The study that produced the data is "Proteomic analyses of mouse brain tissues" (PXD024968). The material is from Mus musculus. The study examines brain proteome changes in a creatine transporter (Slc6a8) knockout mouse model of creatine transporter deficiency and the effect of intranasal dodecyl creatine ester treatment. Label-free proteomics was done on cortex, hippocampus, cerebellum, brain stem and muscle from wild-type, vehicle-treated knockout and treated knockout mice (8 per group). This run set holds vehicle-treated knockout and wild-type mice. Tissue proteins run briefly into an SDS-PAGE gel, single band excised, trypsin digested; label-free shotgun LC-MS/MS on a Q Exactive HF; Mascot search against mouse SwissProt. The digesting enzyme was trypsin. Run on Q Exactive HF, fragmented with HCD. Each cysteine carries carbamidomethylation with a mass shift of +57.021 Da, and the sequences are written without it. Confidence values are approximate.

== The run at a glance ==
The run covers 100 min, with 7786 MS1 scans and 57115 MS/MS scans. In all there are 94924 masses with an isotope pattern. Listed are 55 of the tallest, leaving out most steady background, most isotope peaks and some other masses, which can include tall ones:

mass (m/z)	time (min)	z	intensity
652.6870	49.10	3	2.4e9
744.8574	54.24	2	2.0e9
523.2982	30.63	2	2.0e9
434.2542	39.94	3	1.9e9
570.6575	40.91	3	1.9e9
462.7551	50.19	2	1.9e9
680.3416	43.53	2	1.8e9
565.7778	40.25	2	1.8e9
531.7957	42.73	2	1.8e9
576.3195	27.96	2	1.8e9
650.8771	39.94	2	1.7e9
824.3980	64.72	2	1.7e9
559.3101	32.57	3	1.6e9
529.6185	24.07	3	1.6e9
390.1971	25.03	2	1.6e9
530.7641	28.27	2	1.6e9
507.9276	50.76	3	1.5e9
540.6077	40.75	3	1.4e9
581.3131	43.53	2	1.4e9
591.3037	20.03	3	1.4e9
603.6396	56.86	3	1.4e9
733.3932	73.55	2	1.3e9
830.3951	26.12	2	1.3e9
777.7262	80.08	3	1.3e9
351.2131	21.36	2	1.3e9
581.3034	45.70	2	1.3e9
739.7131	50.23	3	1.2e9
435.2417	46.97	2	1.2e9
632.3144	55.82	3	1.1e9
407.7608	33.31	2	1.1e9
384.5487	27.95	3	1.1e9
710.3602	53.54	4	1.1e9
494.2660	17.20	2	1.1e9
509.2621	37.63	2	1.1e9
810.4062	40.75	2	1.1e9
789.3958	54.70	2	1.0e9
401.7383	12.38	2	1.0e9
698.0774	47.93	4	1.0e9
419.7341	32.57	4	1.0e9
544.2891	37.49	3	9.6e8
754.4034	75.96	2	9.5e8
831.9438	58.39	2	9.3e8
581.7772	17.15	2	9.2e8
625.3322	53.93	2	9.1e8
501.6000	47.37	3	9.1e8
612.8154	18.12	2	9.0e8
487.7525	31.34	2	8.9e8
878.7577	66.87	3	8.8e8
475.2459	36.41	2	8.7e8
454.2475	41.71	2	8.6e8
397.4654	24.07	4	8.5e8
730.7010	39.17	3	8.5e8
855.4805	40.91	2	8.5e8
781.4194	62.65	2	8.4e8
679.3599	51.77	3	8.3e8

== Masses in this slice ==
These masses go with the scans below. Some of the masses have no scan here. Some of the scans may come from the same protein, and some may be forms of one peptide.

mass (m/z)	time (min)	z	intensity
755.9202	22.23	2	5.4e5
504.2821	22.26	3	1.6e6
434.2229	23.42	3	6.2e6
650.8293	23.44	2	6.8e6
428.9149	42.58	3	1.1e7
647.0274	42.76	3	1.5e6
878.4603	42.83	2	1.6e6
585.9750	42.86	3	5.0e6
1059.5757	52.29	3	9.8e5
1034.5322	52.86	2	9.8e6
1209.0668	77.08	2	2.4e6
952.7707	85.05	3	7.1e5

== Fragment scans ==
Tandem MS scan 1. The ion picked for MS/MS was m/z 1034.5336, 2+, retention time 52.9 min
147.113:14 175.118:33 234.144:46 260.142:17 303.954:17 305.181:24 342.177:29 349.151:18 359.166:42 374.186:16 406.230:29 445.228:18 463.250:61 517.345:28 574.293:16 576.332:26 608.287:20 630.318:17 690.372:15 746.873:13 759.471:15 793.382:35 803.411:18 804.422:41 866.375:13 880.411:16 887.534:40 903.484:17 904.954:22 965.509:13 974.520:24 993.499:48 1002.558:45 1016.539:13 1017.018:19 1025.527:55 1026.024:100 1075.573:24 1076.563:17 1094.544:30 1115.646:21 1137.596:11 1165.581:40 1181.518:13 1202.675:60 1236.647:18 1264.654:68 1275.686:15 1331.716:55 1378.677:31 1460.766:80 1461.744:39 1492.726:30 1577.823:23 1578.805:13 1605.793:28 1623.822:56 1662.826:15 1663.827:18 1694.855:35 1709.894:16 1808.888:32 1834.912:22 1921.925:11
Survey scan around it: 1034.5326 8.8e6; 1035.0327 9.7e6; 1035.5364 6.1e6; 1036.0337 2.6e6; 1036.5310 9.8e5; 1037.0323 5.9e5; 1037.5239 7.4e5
Interpretation: RSDTGLYSITAVNNLGTASK
How sure: 0.99
Marked peaks:
147.113 14 y1
175.118 33 ?
234.144 46 y2
260.142 17 ?
303.954 17 ?
305.181 24 y3
342.177 29 int NNL
349.151 18 ?
359.166 42 b3
374.186 16 ?
406.230 29 y4
445.228 18 ?
463.250 61 y5
517.345 28 ?
574.293 16 b11-18^2+
576.332 26 y6
608.287 20 ?
630.318 17 b6
690.372 15 y7
746.873 13 b14^2+
759.471 15 ?
793.382 35 b7
803.411 18 b15^2+
804.422 41 y8
866.375 13 ?
880.411 16 b8
887.534 40 ?
903.484 17 y9
904.954 22 ?
965.509 13 ?
974.520 24 y10
993.499 48 b9
1002.558 45 ?
1016.539 13 ?
1017.018 19 ?
1025.527 55 prec-18^2+
1026.024 100 prec-17^2+
1075.573 24 y11
1076.563 17 ?
1094.544 30 b10
1115.646 21 ?
1137.596 11 ?
1165.581 40 b11
1181.518 13 ?
1202.675 60 ?
1236.647 18 a12
1264.654 68 b12
1275.686 15 y13
1331.716 55 ?
1378.677 31 b13
1460.766 80 ?
1461.744 39 ?
1492.726 30 b14
1577.823 23 a15
1578.805 13 ?
1605.793 28 b15
1623.822 56 ?
1662.826 15 b16
1663.827 18 b16 isotope
1694.855 35 ?
1709.894 16 y17
1808.888 32 ?
1834.912 22 b18
1921.925 11 b19

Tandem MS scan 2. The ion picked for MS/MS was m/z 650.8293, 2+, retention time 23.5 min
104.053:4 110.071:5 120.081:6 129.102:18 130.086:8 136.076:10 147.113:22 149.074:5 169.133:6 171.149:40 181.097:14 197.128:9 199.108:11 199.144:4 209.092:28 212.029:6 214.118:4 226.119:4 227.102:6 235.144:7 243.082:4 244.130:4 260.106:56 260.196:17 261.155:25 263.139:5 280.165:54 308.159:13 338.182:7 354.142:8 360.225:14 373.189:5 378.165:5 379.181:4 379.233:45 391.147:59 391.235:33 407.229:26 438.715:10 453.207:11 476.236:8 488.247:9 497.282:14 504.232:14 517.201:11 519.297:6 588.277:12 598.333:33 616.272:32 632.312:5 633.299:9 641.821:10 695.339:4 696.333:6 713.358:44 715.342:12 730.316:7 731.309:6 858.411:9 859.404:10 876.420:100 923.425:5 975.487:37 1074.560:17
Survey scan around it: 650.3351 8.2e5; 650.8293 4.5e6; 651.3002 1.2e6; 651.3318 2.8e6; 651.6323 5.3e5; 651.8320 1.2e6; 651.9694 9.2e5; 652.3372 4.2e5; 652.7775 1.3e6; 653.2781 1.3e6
Interpretation: EPVVYDTHVNK
How sure: 0.99
Marked peaks:
104.053 4 ?
110.071 5 imm. H
120.081 6 ?
129.102 18 y1-18
130.086 8 y1-17
136.076 10 imm. Y
147.113 22 y1
149.074 5 ?
169.133 6 int PV-28
171.149 40 int VV-28
181.097 14 ?
197.128 9 int PV
199.108 11 a2
199.144 4 int VV
209.092 28 b2-18
212.029 6 ?
214.118 4 int VN
226.119 4 ?
227.102 6 b2
235.144 7 int VY-28
243.082 4 ?
244.130 4 y2-17
260.106 56 ?
260.196 17 ?
261.155 25 y2
263.139 5 int VY
280.165 54 ?
308.159 13 b3-18
338.182 7 int THV
354.142 8 int DTH
360.225 14 y3
373.189 5 ?
378.165 5 int VYD
379.181 4 ?
379.233 45 ?
391.147 59 ?
391.235 33 ?
407.229 26 b4-18
438.715 10 y7^2+
453.207 11 int DTHV
476.236 8 ?
488.247 9 y8^2+
497.282 14 y4
504.232 14 ?
517.201 11 int YDTH
519.297 6 ?
588.277 12 ?
598.333 33 y5
616.272 32 ?
632.312 5 ?
633.299 9 ?
641.821 10 prec-18^2+
695.339 4 y6-18
696.333 6 y6-17
713.358 44 y6
715.342 12 ?
730.316 7 ?
731.309 6 ?
858.411 9 y7-18
859.404 10 y7-17
876.420 100 y7
923.425 5 b8-18
975.487 37 y8
1074.560 17 y9

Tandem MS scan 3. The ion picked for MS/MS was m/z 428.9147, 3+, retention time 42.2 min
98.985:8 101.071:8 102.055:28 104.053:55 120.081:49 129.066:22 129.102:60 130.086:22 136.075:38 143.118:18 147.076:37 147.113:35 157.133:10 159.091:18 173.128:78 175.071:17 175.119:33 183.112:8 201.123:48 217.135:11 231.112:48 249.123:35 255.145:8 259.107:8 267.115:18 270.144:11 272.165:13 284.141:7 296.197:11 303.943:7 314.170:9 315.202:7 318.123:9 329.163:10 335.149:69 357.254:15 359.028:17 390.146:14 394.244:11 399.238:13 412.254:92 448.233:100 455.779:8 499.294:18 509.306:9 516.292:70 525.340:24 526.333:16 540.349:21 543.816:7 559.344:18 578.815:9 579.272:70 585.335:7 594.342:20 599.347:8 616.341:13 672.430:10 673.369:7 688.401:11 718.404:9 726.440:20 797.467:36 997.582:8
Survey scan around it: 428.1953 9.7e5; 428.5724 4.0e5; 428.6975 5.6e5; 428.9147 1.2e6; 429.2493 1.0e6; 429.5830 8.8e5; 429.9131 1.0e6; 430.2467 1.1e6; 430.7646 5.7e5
Interpretation: SSISLAWKPPAK
How sure: 0.99
Marked peaks:
98.985 8 ?
101.071 8 ?
102.055 28 ?
104.053 55 ?
120.081 49 ?
129.066 22 ?
129.102 60 y1-18
130.086 22 y1-17
136.075 38 ?
143.118 18 ?
147.076 37 a2
147.113 35 y1
157.133 10 ?
159.091 18 imm. W
173.128 78 ?
175.071 17 b2
175.119 33 ?
183.112 8 ?
201.123 48 y2-17
217.135 11 ?
231.112 48 ?
249.123 35 ?
255.145 8 ?
259.107 8 ?
267.115 18 ?
270.144 11 b3-18
272.165 13 ?
284.141 7 ?
296.197 11 ?
303.943 7 ?
314.170 9 ?
315.202 7 y3
318.123 9 ?
329.163 10 ?
335.149 69 ?
357.254 15 ?
359.028 17 ?
390.146 14 ?
394.244 11 y4-18
399.238 13 y7^2+
412.254 92 y4
448.233 100 ?
455.779 8 y8^2+
499.294 18 y9^2+
509.306 9 ?
516.292 70 ?
525.340 24 ?
526.333 16 ?
540.349 21 y5
543.816 7 ?
559.344 18 ?
578.815 9 ?
579.272 70 ?
585.335 7 ?
594.342 20 ?
599.347 8 y11^2+
616.341 13 ?
672.430 10 ?
673.369 7 ?
688.401 11 ?
718.404 9 ?
726.440 20 ?
797.467 36 y7
997.582 8 y9

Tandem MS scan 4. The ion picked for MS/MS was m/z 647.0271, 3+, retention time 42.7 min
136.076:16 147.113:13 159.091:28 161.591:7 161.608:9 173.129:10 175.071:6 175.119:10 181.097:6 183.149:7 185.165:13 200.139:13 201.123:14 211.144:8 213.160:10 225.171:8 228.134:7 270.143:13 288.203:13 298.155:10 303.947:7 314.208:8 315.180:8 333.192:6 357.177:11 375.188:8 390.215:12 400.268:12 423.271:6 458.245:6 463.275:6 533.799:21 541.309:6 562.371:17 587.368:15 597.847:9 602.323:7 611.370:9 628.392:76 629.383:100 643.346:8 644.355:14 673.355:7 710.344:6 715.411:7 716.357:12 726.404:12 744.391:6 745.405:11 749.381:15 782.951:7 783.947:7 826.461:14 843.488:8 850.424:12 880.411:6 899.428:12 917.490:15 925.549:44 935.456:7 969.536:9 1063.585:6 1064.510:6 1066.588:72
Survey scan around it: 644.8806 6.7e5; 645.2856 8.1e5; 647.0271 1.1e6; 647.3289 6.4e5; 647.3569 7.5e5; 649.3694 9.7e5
Compared with scan 3, the neutral mass is about 654.34 Da heavier. The peaks in common include scan 3's b2 and y1. Moved by the same mass, divided by the ion's charge: scan 3's y3 to 969.536 (y10 here), y4 to 1066.588 (y11 here), y7^2+ to 726.404 (y14^2+ here), y8^2+ to 782.951 (y15^2+ here), y9^2+ to 826.461 (y16^2+ here).
Interpretation: SSISLAWKPPAKDGGSPIK
How sure: 0.99
Marked peaks:
136.076 16 ?
147.113 13 y1
159.091 28 imm. W
161.591 7 ?
161.608 9 ?
173.129 10 ?
175.071 6 b2
175.119 10 ?
181.097 6 ?
183.149 7 ?
185.165 13 ?
200.139 13 ?
201.123 14 ?
211.144 8 ?
213.160 10 ?
225.171 8 ?
228.134 7 ?
270.143 13 b3-18
288.203 13 ?
298.155 10 ?
303.947 7 ?
314.208 8 int ISL
315.180 8 ?
333.192 6 ?
357.177 11 b4-18
375.188 8 b4
390.215 12 ?
400.268 12 ?
423.271 6 ?
458.245 6 ?
463.275 6 ?
533.799 21 y11^2+
541.309 6 ?
562.371 17 ?
587.368 15 ?
597.847 9 y12^2+
602.323 7 ?
611.370 9 ?
628.392 76 ?
629.383 100 ?
643.346 8 ?
644.355 14 ?
673.355 7 y7
710.344 6 ?
715.411 7 ?
716.357 12 ?
726.404 12 y14^2+
744.391 6 ?
745.405 11 ?
749.381 15 ?
782.951 7 y15^2+
783.947 7 ?
826.461 14 y16^2+
843.488 8 ?
850.424 12 ?
880.411 6 ?
899.428 12 ?
917.490 15 ?
925.549 44 ?
935.456 7 ?
969.536 9 y10
1063.585 6 ?
1064.510 6 ?
1066.588 72 y11

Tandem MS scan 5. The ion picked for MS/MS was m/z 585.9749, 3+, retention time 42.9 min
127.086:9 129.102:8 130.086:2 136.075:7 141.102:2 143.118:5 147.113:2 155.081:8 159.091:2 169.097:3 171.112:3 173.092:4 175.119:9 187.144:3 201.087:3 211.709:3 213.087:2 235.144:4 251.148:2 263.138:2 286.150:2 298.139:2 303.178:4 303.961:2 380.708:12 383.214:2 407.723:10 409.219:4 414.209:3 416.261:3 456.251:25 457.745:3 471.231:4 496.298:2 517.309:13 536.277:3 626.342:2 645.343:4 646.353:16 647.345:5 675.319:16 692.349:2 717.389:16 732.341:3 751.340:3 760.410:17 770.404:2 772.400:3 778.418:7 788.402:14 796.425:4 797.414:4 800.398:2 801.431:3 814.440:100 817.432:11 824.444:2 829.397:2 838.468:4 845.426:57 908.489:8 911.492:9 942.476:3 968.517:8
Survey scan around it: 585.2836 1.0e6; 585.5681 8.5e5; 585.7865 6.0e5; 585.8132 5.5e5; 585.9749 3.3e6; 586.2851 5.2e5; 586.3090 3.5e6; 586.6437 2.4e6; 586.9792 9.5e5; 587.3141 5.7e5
Interpretation: AENRFGIGPPAETIQR
How sure: 0.99
Marked peaks:
127.086 9 int GP-28
129.102 8 ?
130.086 2 ?
136.075 7 ?
141.102 2 int PA-28
143.118 5 int GI-28
147.113 2 ?
155.081 8 int GP
159.091 2 ?
169.097 3 int PA
171.112 3 int GI
173.092 4 a2
175.119 9 y1
187.144 3 ?
201.087 3 b2
211.709 3 ?
213.087 2 ?
235.144 4 ?
251.148 2 ?
263.138 2 ?
286.150 2 y2-17
298.139 2 int PAE
303.178 4 y2
303.961 2 ?
380.708 12 ?
383.214 2 ?
407.723 10 y7^2+
409.219 4 ?
414.209 3 b8-18^2+
416.261 3 y3
456.251 25 y8^2+
457.745 3 ?
471.231 4 b4
496.298 2 ?
517.309 13 y4
536.277 3 ?
626.342 2 ?
645.343 4 ?
646.353 16 y5
647.345 5 ?
675.319 16 b6
692.349 2 ?
717.389 16 y6
732.341 3 ?
751.340 3 ?
760.410 17 a7
770.404 2 ?
772.400 3 ?
778.418 7 y14^2+
788.402 14 b7
796.425 4 y7-18
797.414 4 y7-17
800.398 2 ?
801.431 3 ?
814.440 100 y7
817.432 11 a8
824.444 2 ?
829.397 2 ?
838.468 4 ?
845.426 57 b8
908.489 8 ?
911.492 9 y8
942.476 3 b9
968.517 8 y9

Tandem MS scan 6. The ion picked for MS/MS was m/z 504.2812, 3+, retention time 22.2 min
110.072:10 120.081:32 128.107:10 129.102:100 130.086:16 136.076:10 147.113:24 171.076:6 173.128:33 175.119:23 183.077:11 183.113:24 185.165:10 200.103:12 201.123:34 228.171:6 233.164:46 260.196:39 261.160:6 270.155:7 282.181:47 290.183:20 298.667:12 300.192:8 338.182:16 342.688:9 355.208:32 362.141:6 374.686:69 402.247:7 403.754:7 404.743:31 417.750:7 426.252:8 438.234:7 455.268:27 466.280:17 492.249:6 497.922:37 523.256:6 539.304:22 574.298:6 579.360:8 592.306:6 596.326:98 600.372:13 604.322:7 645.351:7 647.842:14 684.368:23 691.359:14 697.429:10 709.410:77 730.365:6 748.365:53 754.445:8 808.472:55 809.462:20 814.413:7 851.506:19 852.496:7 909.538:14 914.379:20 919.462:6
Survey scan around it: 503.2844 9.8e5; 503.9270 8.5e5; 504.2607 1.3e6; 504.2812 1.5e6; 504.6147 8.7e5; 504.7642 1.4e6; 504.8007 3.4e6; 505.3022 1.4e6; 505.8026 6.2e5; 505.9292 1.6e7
Interpretation: VKVM(ox)DAPGPPKDLK
How sure: 0.90
Marked peaks:
110.072 10 ?
120.081 32 ?
128.107 10 ?
129.102 100 y1-18
130.086 16 y1-17
136.076 10 ?
147.113 24 y1
171.076 6 ?
173.128 33 ?
175.119 23 ?
183.077 11 ?
183.113 24 ?
185.165 10 ?
200.103 12 ?
201.123 34 ?
228.171 6 b2
233.164 46 ?
260.196 39 y2
261.160 6 ?
270.155 7 ?
282.181 47 ?
290.183 20 ?
298.667 12 ?
300.192 8 ?
338.182 16 ?
342.688 9 ?
355.208 32 ?
362.141 6 ?
374.686 69 ?
402.247 7 ?
403.754 7 ?
404.743 31 ?
417.750 7 ?
426.252 8 y8^2+
438.234 7 ?
455.268 27 ?
466.280 17 ?
492.249 6 ?
497.922 37 ?
523.256 6 ?
539.304 22 ?
574.298 6 ?
579.360 8 ?
592.306 6 ?
596.326 98 ?
600.372 13 y5
604.322 7 ?
645.351 7 ?
647.842 14 ?
684.368 23 ?
691.359 14 ?
697.429 10 y6
709.410 77 ?
730.365 6 ?
748.365 53 ?
754.445 8 y7
808.472 55 ?
809.462 20 ?
814.413 7 b8
851.506 19 y8
852.496 7 ?
909.538 14 ?
914.379 20 ?
919.462 6 ?
Further peaks fit a co-eluting peptide: VTVLGHVQR [z=2] - 175.119 y1, 201.123 b2, 300.192 b3, 402.247 y3, 539.304 y4, 596.326 y5, 709.410 y6

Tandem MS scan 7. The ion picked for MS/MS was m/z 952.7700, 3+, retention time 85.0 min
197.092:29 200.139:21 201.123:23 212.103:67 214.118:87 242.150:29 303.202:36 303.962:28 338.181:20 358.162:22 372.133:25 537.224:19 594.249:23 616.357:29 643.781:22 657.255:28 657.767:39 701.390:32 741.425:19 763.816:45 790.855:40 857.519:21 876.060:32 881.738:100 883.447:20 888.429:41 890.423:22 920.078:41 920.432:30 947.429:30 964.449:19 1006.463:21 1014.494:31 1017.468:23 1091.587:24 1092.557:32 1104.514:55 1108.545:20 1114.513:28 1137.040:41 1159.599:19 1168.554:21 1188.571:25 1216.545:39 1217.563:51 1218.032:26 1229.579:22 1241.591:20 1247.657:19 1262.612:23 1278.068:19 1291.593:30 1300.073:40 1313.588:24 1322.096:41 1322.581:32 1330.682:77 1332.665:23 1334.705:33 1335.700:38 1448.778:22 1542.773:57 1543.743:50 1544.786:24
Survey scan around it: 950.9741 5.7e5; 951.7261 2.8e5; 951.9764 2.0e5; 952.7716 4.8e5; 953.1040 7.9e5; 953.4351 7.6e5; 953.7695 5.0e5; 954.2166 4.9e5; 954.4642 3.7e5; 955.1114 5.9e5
Interpretation: VNPNCGSTTFVVPDLISEQQYFFR with a calcium ion in place of two protons (+37.947 Da) (unlocalised)
How sure: 0.40
Marked peaks:
197.092 29 b2-17
200.139 21 ?
201.123 23 ?
212.103 67 ?
214.118 87 b2
242.150 29 ?
303.202 36 ?
303.962 28 ?
338.181 20 ?
358.162 22 ?
372.133 25 int PNC
537.224 19 ?
594.249 23 ?
616.357 29 ?
643.781 22 ?
657.255 28 ?
657.767 39 ?
701.390 32 ?
741.425 19 ?
763.816 45 ?
790.855 40 y12^2+
857.519 21 ?
876.060 32 ?
881.738 100 y22^3+
883.447 20 ?
888.429 41 y6
890.423 22 ?
920.078 41 ?
920.432 30 ?
947.429 30 ?
964.449 19 ?
1006.463 21 ?
1014.494 31 ?
1017.468 23 y7
1091.587 24 ?
1092.557 32 ?
1104.514 55 y8
1108.545 20 ?
1114.513 28 ?
1137.040 41 ?
1159.599 19 ?
1168.554 21 ?
1188.571 25 ?
1216.545 39 y20^2+
1217.563 51 ?
1218.032 26 ?
1229.579 22 ?
1241.591 20 ?
1247.657 19 ?
1262.612 23 ?
1278.068 19 ?
1291.593 30 ?
1300.073 40 ?
1313.588 24 y22-17^2+
1322.096 41 y22^2+
1322.581 32 ?
1330.682 77 y10
1332.665 23 ?
1334.705 33 ?
1335.700 38 ?
1448.778 22 ?
1542.773 57 ?
1543.743 50 ?
1544.786 24 ?

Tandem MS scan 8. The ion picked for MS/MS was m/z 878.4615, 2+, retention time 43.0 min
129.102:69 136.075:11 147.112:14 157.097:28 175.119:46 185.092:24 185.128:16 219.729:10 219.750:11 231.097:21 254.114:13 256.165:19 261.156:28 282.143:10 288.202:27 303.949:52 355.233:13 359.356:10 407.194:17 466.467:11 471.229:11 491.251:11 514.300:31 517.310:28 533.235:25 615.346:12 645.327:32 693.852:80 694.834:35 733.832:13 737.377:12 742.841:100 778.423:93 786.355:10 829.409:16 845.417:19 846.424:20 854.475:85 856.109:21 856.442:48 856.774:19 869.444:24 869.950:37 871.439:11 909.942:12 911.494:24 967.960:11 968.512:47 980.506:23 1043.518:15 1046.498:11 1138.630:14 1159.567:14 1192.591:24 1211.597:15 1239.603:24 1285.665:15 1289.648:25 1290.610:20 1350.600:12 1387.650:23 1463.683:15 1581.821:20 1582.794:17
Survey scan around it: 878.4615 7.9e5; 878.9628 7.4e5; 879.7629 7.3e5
The same neutral mass as scan 5, at another charge and at about the same time. Shared peaks include scan 5's b4, b8, y1, y4, y8, y9 and y14^2+.
Interpretation: AENRFGIGPPAETIQR
How sure: 0.90
Marked peaks:
129.102 69 ?
136.075 11 ?
147.112 14 ?
157.097 28 ?
175.119 46 y1
185.092 24 ?
185.128 16 ?
219.729 10 ?
219.750 11 ?
231.097 21 ?
254.114 13 ?
256.165 19 ?
261.156 28 ?
282.143 10 ?
288.202 27 ?
303.949 52 ?
355.233 13 ?
359.356 10 ?
407.194 17 ?
466.467 11 ?
471.229 11 b4
491.251 11 ?
514.300 31 ?
517.310 28 y4
533.235 25 ?
615.346 12 ?
645.327 32 ?
693.852 80 ?
694.834 35 ?
733.832 13 ?
737.377 12 ?
742.841 100 ?
778.423 93 y14^2+
786.355 10 ?
829.409 16 ?
845.417 19 b8
846.424 20 b8 isotope
854.475 85 ?
856.109 21 ?
856.442 48 ?
856.774 19 ?
869.444 24 prec-18^2+
869.950 37 prec-17^2+
871.439 11 ?
909.942 12 ?
911.494 24 y8
967.960 11 ?
968.512 47 y9
980.506 23 ?
1043.518 15 ?
1046.498 11 ?
1138.630 14 y11
1159.567 14 ?
1192.591 24 ?
1211.597 15 ?
1239.603 24 b12
1285.665 15 y12
1289.648 25 ?
1290.610 20 ?
1350.600 12 ?
1387.650 23 ?
1463.683 15 ?
1581.821 20 b15
1582.794 17 ?

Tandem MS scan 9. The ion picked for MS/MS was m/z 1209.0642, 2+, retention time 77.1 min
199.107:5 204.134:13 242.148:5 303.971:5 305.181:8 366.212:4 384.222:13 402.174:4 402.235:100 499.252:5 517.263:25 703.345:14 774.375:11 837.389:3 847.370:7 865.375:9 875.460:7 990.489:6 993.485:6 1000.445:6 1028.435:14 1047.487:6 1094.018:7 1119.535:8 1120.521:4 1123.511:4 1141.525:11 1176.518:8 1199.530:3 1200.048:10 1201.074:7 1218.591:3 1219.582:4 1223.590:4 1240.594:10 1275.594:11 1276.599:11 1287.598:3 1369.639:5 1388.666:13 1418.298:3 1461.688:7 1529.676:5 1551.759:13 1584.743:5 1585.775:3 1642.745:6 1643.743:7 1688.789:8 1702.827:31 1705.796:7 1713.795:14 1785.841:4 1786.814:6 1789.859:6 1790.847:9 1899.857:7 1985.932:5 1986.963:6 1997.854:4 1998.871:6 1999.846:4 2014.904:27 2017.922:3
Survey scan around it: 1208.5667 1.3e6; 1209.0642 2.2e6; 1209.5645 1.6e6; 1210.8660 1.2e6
Interpretation: NDGGSPVTHYIVECLAWDPTGK selected as M+1
How sure: 0.99
Marked peaks:
199.107 5 int PT
204.134 13 y2
242.148 5 ?
303.971 5 ?
305.181 8 y3
366.212 4 ?
384.222 13 y4-18
402.174 4 int THY
402.235 100 y4
499.252 5 y5-18
517.263 25 y5
703.345 14 y6
774.375 11 y7
837.389 3 ?
847.370 7 b9-18
865.375 9 b9
875.460 7 ?
990.489 6 ?
993.485 6 y17^2+
1000.445 6 a10
1028.435 14 b10
1047.487 6 y9
1094.018 7 y20^2+
1119.535 8 ?
1120.521 4 ?
1123.511 4 b11-18
1141.525 11 b11
1176.518 8 y10
1199.530 3 ?
1200.048 10 prec-17^2+
1201.074 7 ?
1218.591 3 ?
1219.582 4 ?
1223.590 4 b12-17
1240.594 10 b12
1275.594 11 y11
1276.599 11 y11 isotope
1287.598 3 ?
1369.639 5 b13
1388.666 13 y12
1418.298 3 ?
1461.688 7 ?
1529.676 5 b14
1551.759 13 y13
1584.743 5 ?
1585.775 3 ?
1642.745 6 b15
1643.743 7 b15 isotope
1688.789 8 y14
1702.827 31 ?
1705.796 7 ?
1713.795 14 b16
1785.841 4 ?
1786.814 6 ?
1789.859 6 y15
1790.847 9 ?
1899.857 7 b17
1985.932 5 ?
1986.963 6 ?
1997.854 4 b18-17
1998.871 6 b18-17 isotope
1999.846 4 ?
2014.904 27 b18
2017.922 3 ?

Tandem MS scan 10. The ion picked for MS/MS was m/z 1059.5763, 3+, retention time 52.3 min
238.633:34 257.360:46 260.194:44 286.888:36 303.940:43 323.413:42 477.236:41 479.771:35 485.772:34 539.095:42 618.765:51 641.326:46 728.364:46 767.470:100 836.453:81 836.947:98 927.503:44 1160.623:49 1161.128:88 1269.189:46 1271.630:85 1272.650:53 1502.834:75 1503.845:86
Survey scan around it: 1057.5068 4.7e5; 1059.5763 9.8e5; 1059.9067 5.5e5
Interpretation: AVNEAGVSKPSATVGPVIVKDQTCPPAIELK selected as M+1
How sure: 0.60
Marked peaks:
238.633 34 ?
257.360 46 ?
260.194 44 y2
286.888 36 ?
303.940 43 ?
323.413 42 ?
477.236 41 ?
479.771 35 ?
485.772 34 ?
539.095 42 ?
618.765 51 ?
641.326 46 b7
728.364 46 b8
767.470 100 y7
836.453 81 ?
836.947 98 ?
927.503 44 y8
1160.623 49 y22^2+
1161.128 88 y22^2+ isotope
1269.189 46 ?
1271.630 85 y11
1272.650 53 ?
1502.834 75 ?
1503.845 86 ?

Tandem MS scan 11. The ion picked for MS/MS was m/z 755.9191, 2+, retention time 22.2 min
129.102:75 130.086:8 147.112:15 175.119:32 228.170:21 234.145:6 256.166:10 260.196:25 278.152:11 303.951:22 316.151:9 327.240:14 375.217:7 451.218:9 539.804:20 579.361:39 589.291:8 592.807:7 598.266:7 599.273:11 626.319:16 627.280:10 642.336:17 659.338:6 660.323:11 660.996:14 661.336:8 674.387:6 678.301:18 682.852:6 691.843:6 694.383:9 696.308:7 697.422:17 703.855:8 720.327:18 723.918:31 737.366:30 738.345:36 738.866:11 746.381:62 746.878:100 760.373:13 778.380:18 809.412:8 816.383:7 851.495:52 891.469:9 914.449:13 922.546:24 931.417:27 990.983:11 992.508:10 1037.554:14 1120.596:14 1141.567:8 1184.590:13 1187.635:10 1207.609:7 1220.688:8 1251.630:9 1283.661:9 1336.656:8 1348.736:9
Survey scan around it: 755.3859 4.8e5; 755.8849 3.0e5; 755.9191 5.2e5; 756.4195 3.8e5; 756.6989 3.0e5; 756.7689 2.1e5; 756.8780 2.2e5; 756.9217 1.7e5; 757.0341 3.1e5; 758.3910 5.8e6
The same neutral mass as scan 6, at another charge and at about the same time. Recurring here: that scan's b2, y1, y2, y6 and y8.
Interpretation: VKVM(ox)DAPGPPKDLK
How sure: 0.99
Marked peaks:
129.102 75 y1-18
130.086 8 y1-17
147.112 15 y1
175.119 32 ?
228.170 21 b2
234.145 6 ?
256.166 10 ?
260.196 25 y2
278.152 11 ?
303.951 22 ?
316.151 9 ?
327.240 14 b3
375.217 7 y3
451.218 9 ?
539.804 20 ?
579.361 39 ?
589.291 8 b5
592.807 7 y11^2+
598.266 7 ?
599.273 11 ?
626.319 16 b12^2+
627.280 10 ?
642.336 17 y12^2+
659.338 6 ?
660.323 11 ?
660.996 14 ?
661.336 8 ?
674.387 6 ?
678.301 18 ?
682.852 6 b13^2+
691.843 6 ?
694.383 9 ?
696.308 7 ?
697.422 17 y6
703.855 8 ?
720.327 18 ?
723.918 31 prec-64^2+
737.366 30 ?
738.345 36 ?
738.866 11 ?
746.381 62 ?
746.878 100 ?
760.373 13 ?
778.380 18 ?
809.412 8 ?
816.383 7 ?
851.495 52 y8
891.469 9 ?
914.449 13 ?
922.546 24 y9
931.417 27 ?
990.983 11 ?
992.508 10 ?
1037.554 14 y10
1120.596 14 y11-64
1141.567 8 ?
1184.590 13 y11
1187.635 10 b12-64
1207.609 7 ?
1220.688 8 ?
1251.630 9 b12
1283.661 9 y12
1336.656 8 ?
1348.736 9 ?

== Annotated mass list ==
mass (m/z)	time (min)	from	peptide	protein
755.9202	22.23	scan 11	VKVM(ox)DAPGPPKDLK	Ttn
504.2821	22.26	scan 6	VKVM(ox)DAPGPPKDLK	Ttn
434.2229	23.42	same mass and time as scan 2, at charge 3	EPVVYDTHVNK	Ttn
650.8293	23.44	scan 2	EPVVYDTHVNK	Ttn
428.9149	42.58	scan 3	SSISLAWKPPAK	Ttn
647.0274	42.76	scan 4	SSISLAWKPPAKDGGSPIK	Ttn
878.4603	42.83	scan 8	AENRFGIGPPAETIQR	Ttn
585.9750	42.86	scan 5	AENRFGIGPPAETIQR	Ttn
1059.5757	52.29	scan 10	AVNEAGVSKPSATVGPVIVKDQTCPPAIELK selected as M+1 (uncertain)	Ttn, if the peptide is right
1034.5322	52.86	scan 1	RSDTGLYSITAVNNLGTASK	Ttn
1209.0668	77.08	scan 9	NDGGSPVTHYIVECLAWDPTGK selected as M+1	Ttn
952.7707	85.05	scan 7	VNPNCGSTTFVVPDLISEQQYFFR with a calcium ion in place of two protons (+37.947 Da) (unlocalised) (only a guess)	Ttn, if the peptide is right

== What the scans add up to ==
- Scans 1, 2, 3, 4, 5, 6, 8, 9 and 11: 7 peptides of Titin (Ttn, A2ASS6). These scans cover residues 17508-17526, 17695-17708, 17776-17791, 17826-17847, 17951-17961 and 17977-17996 of its 35213 residues. Scans 7 and 10 may belong here too.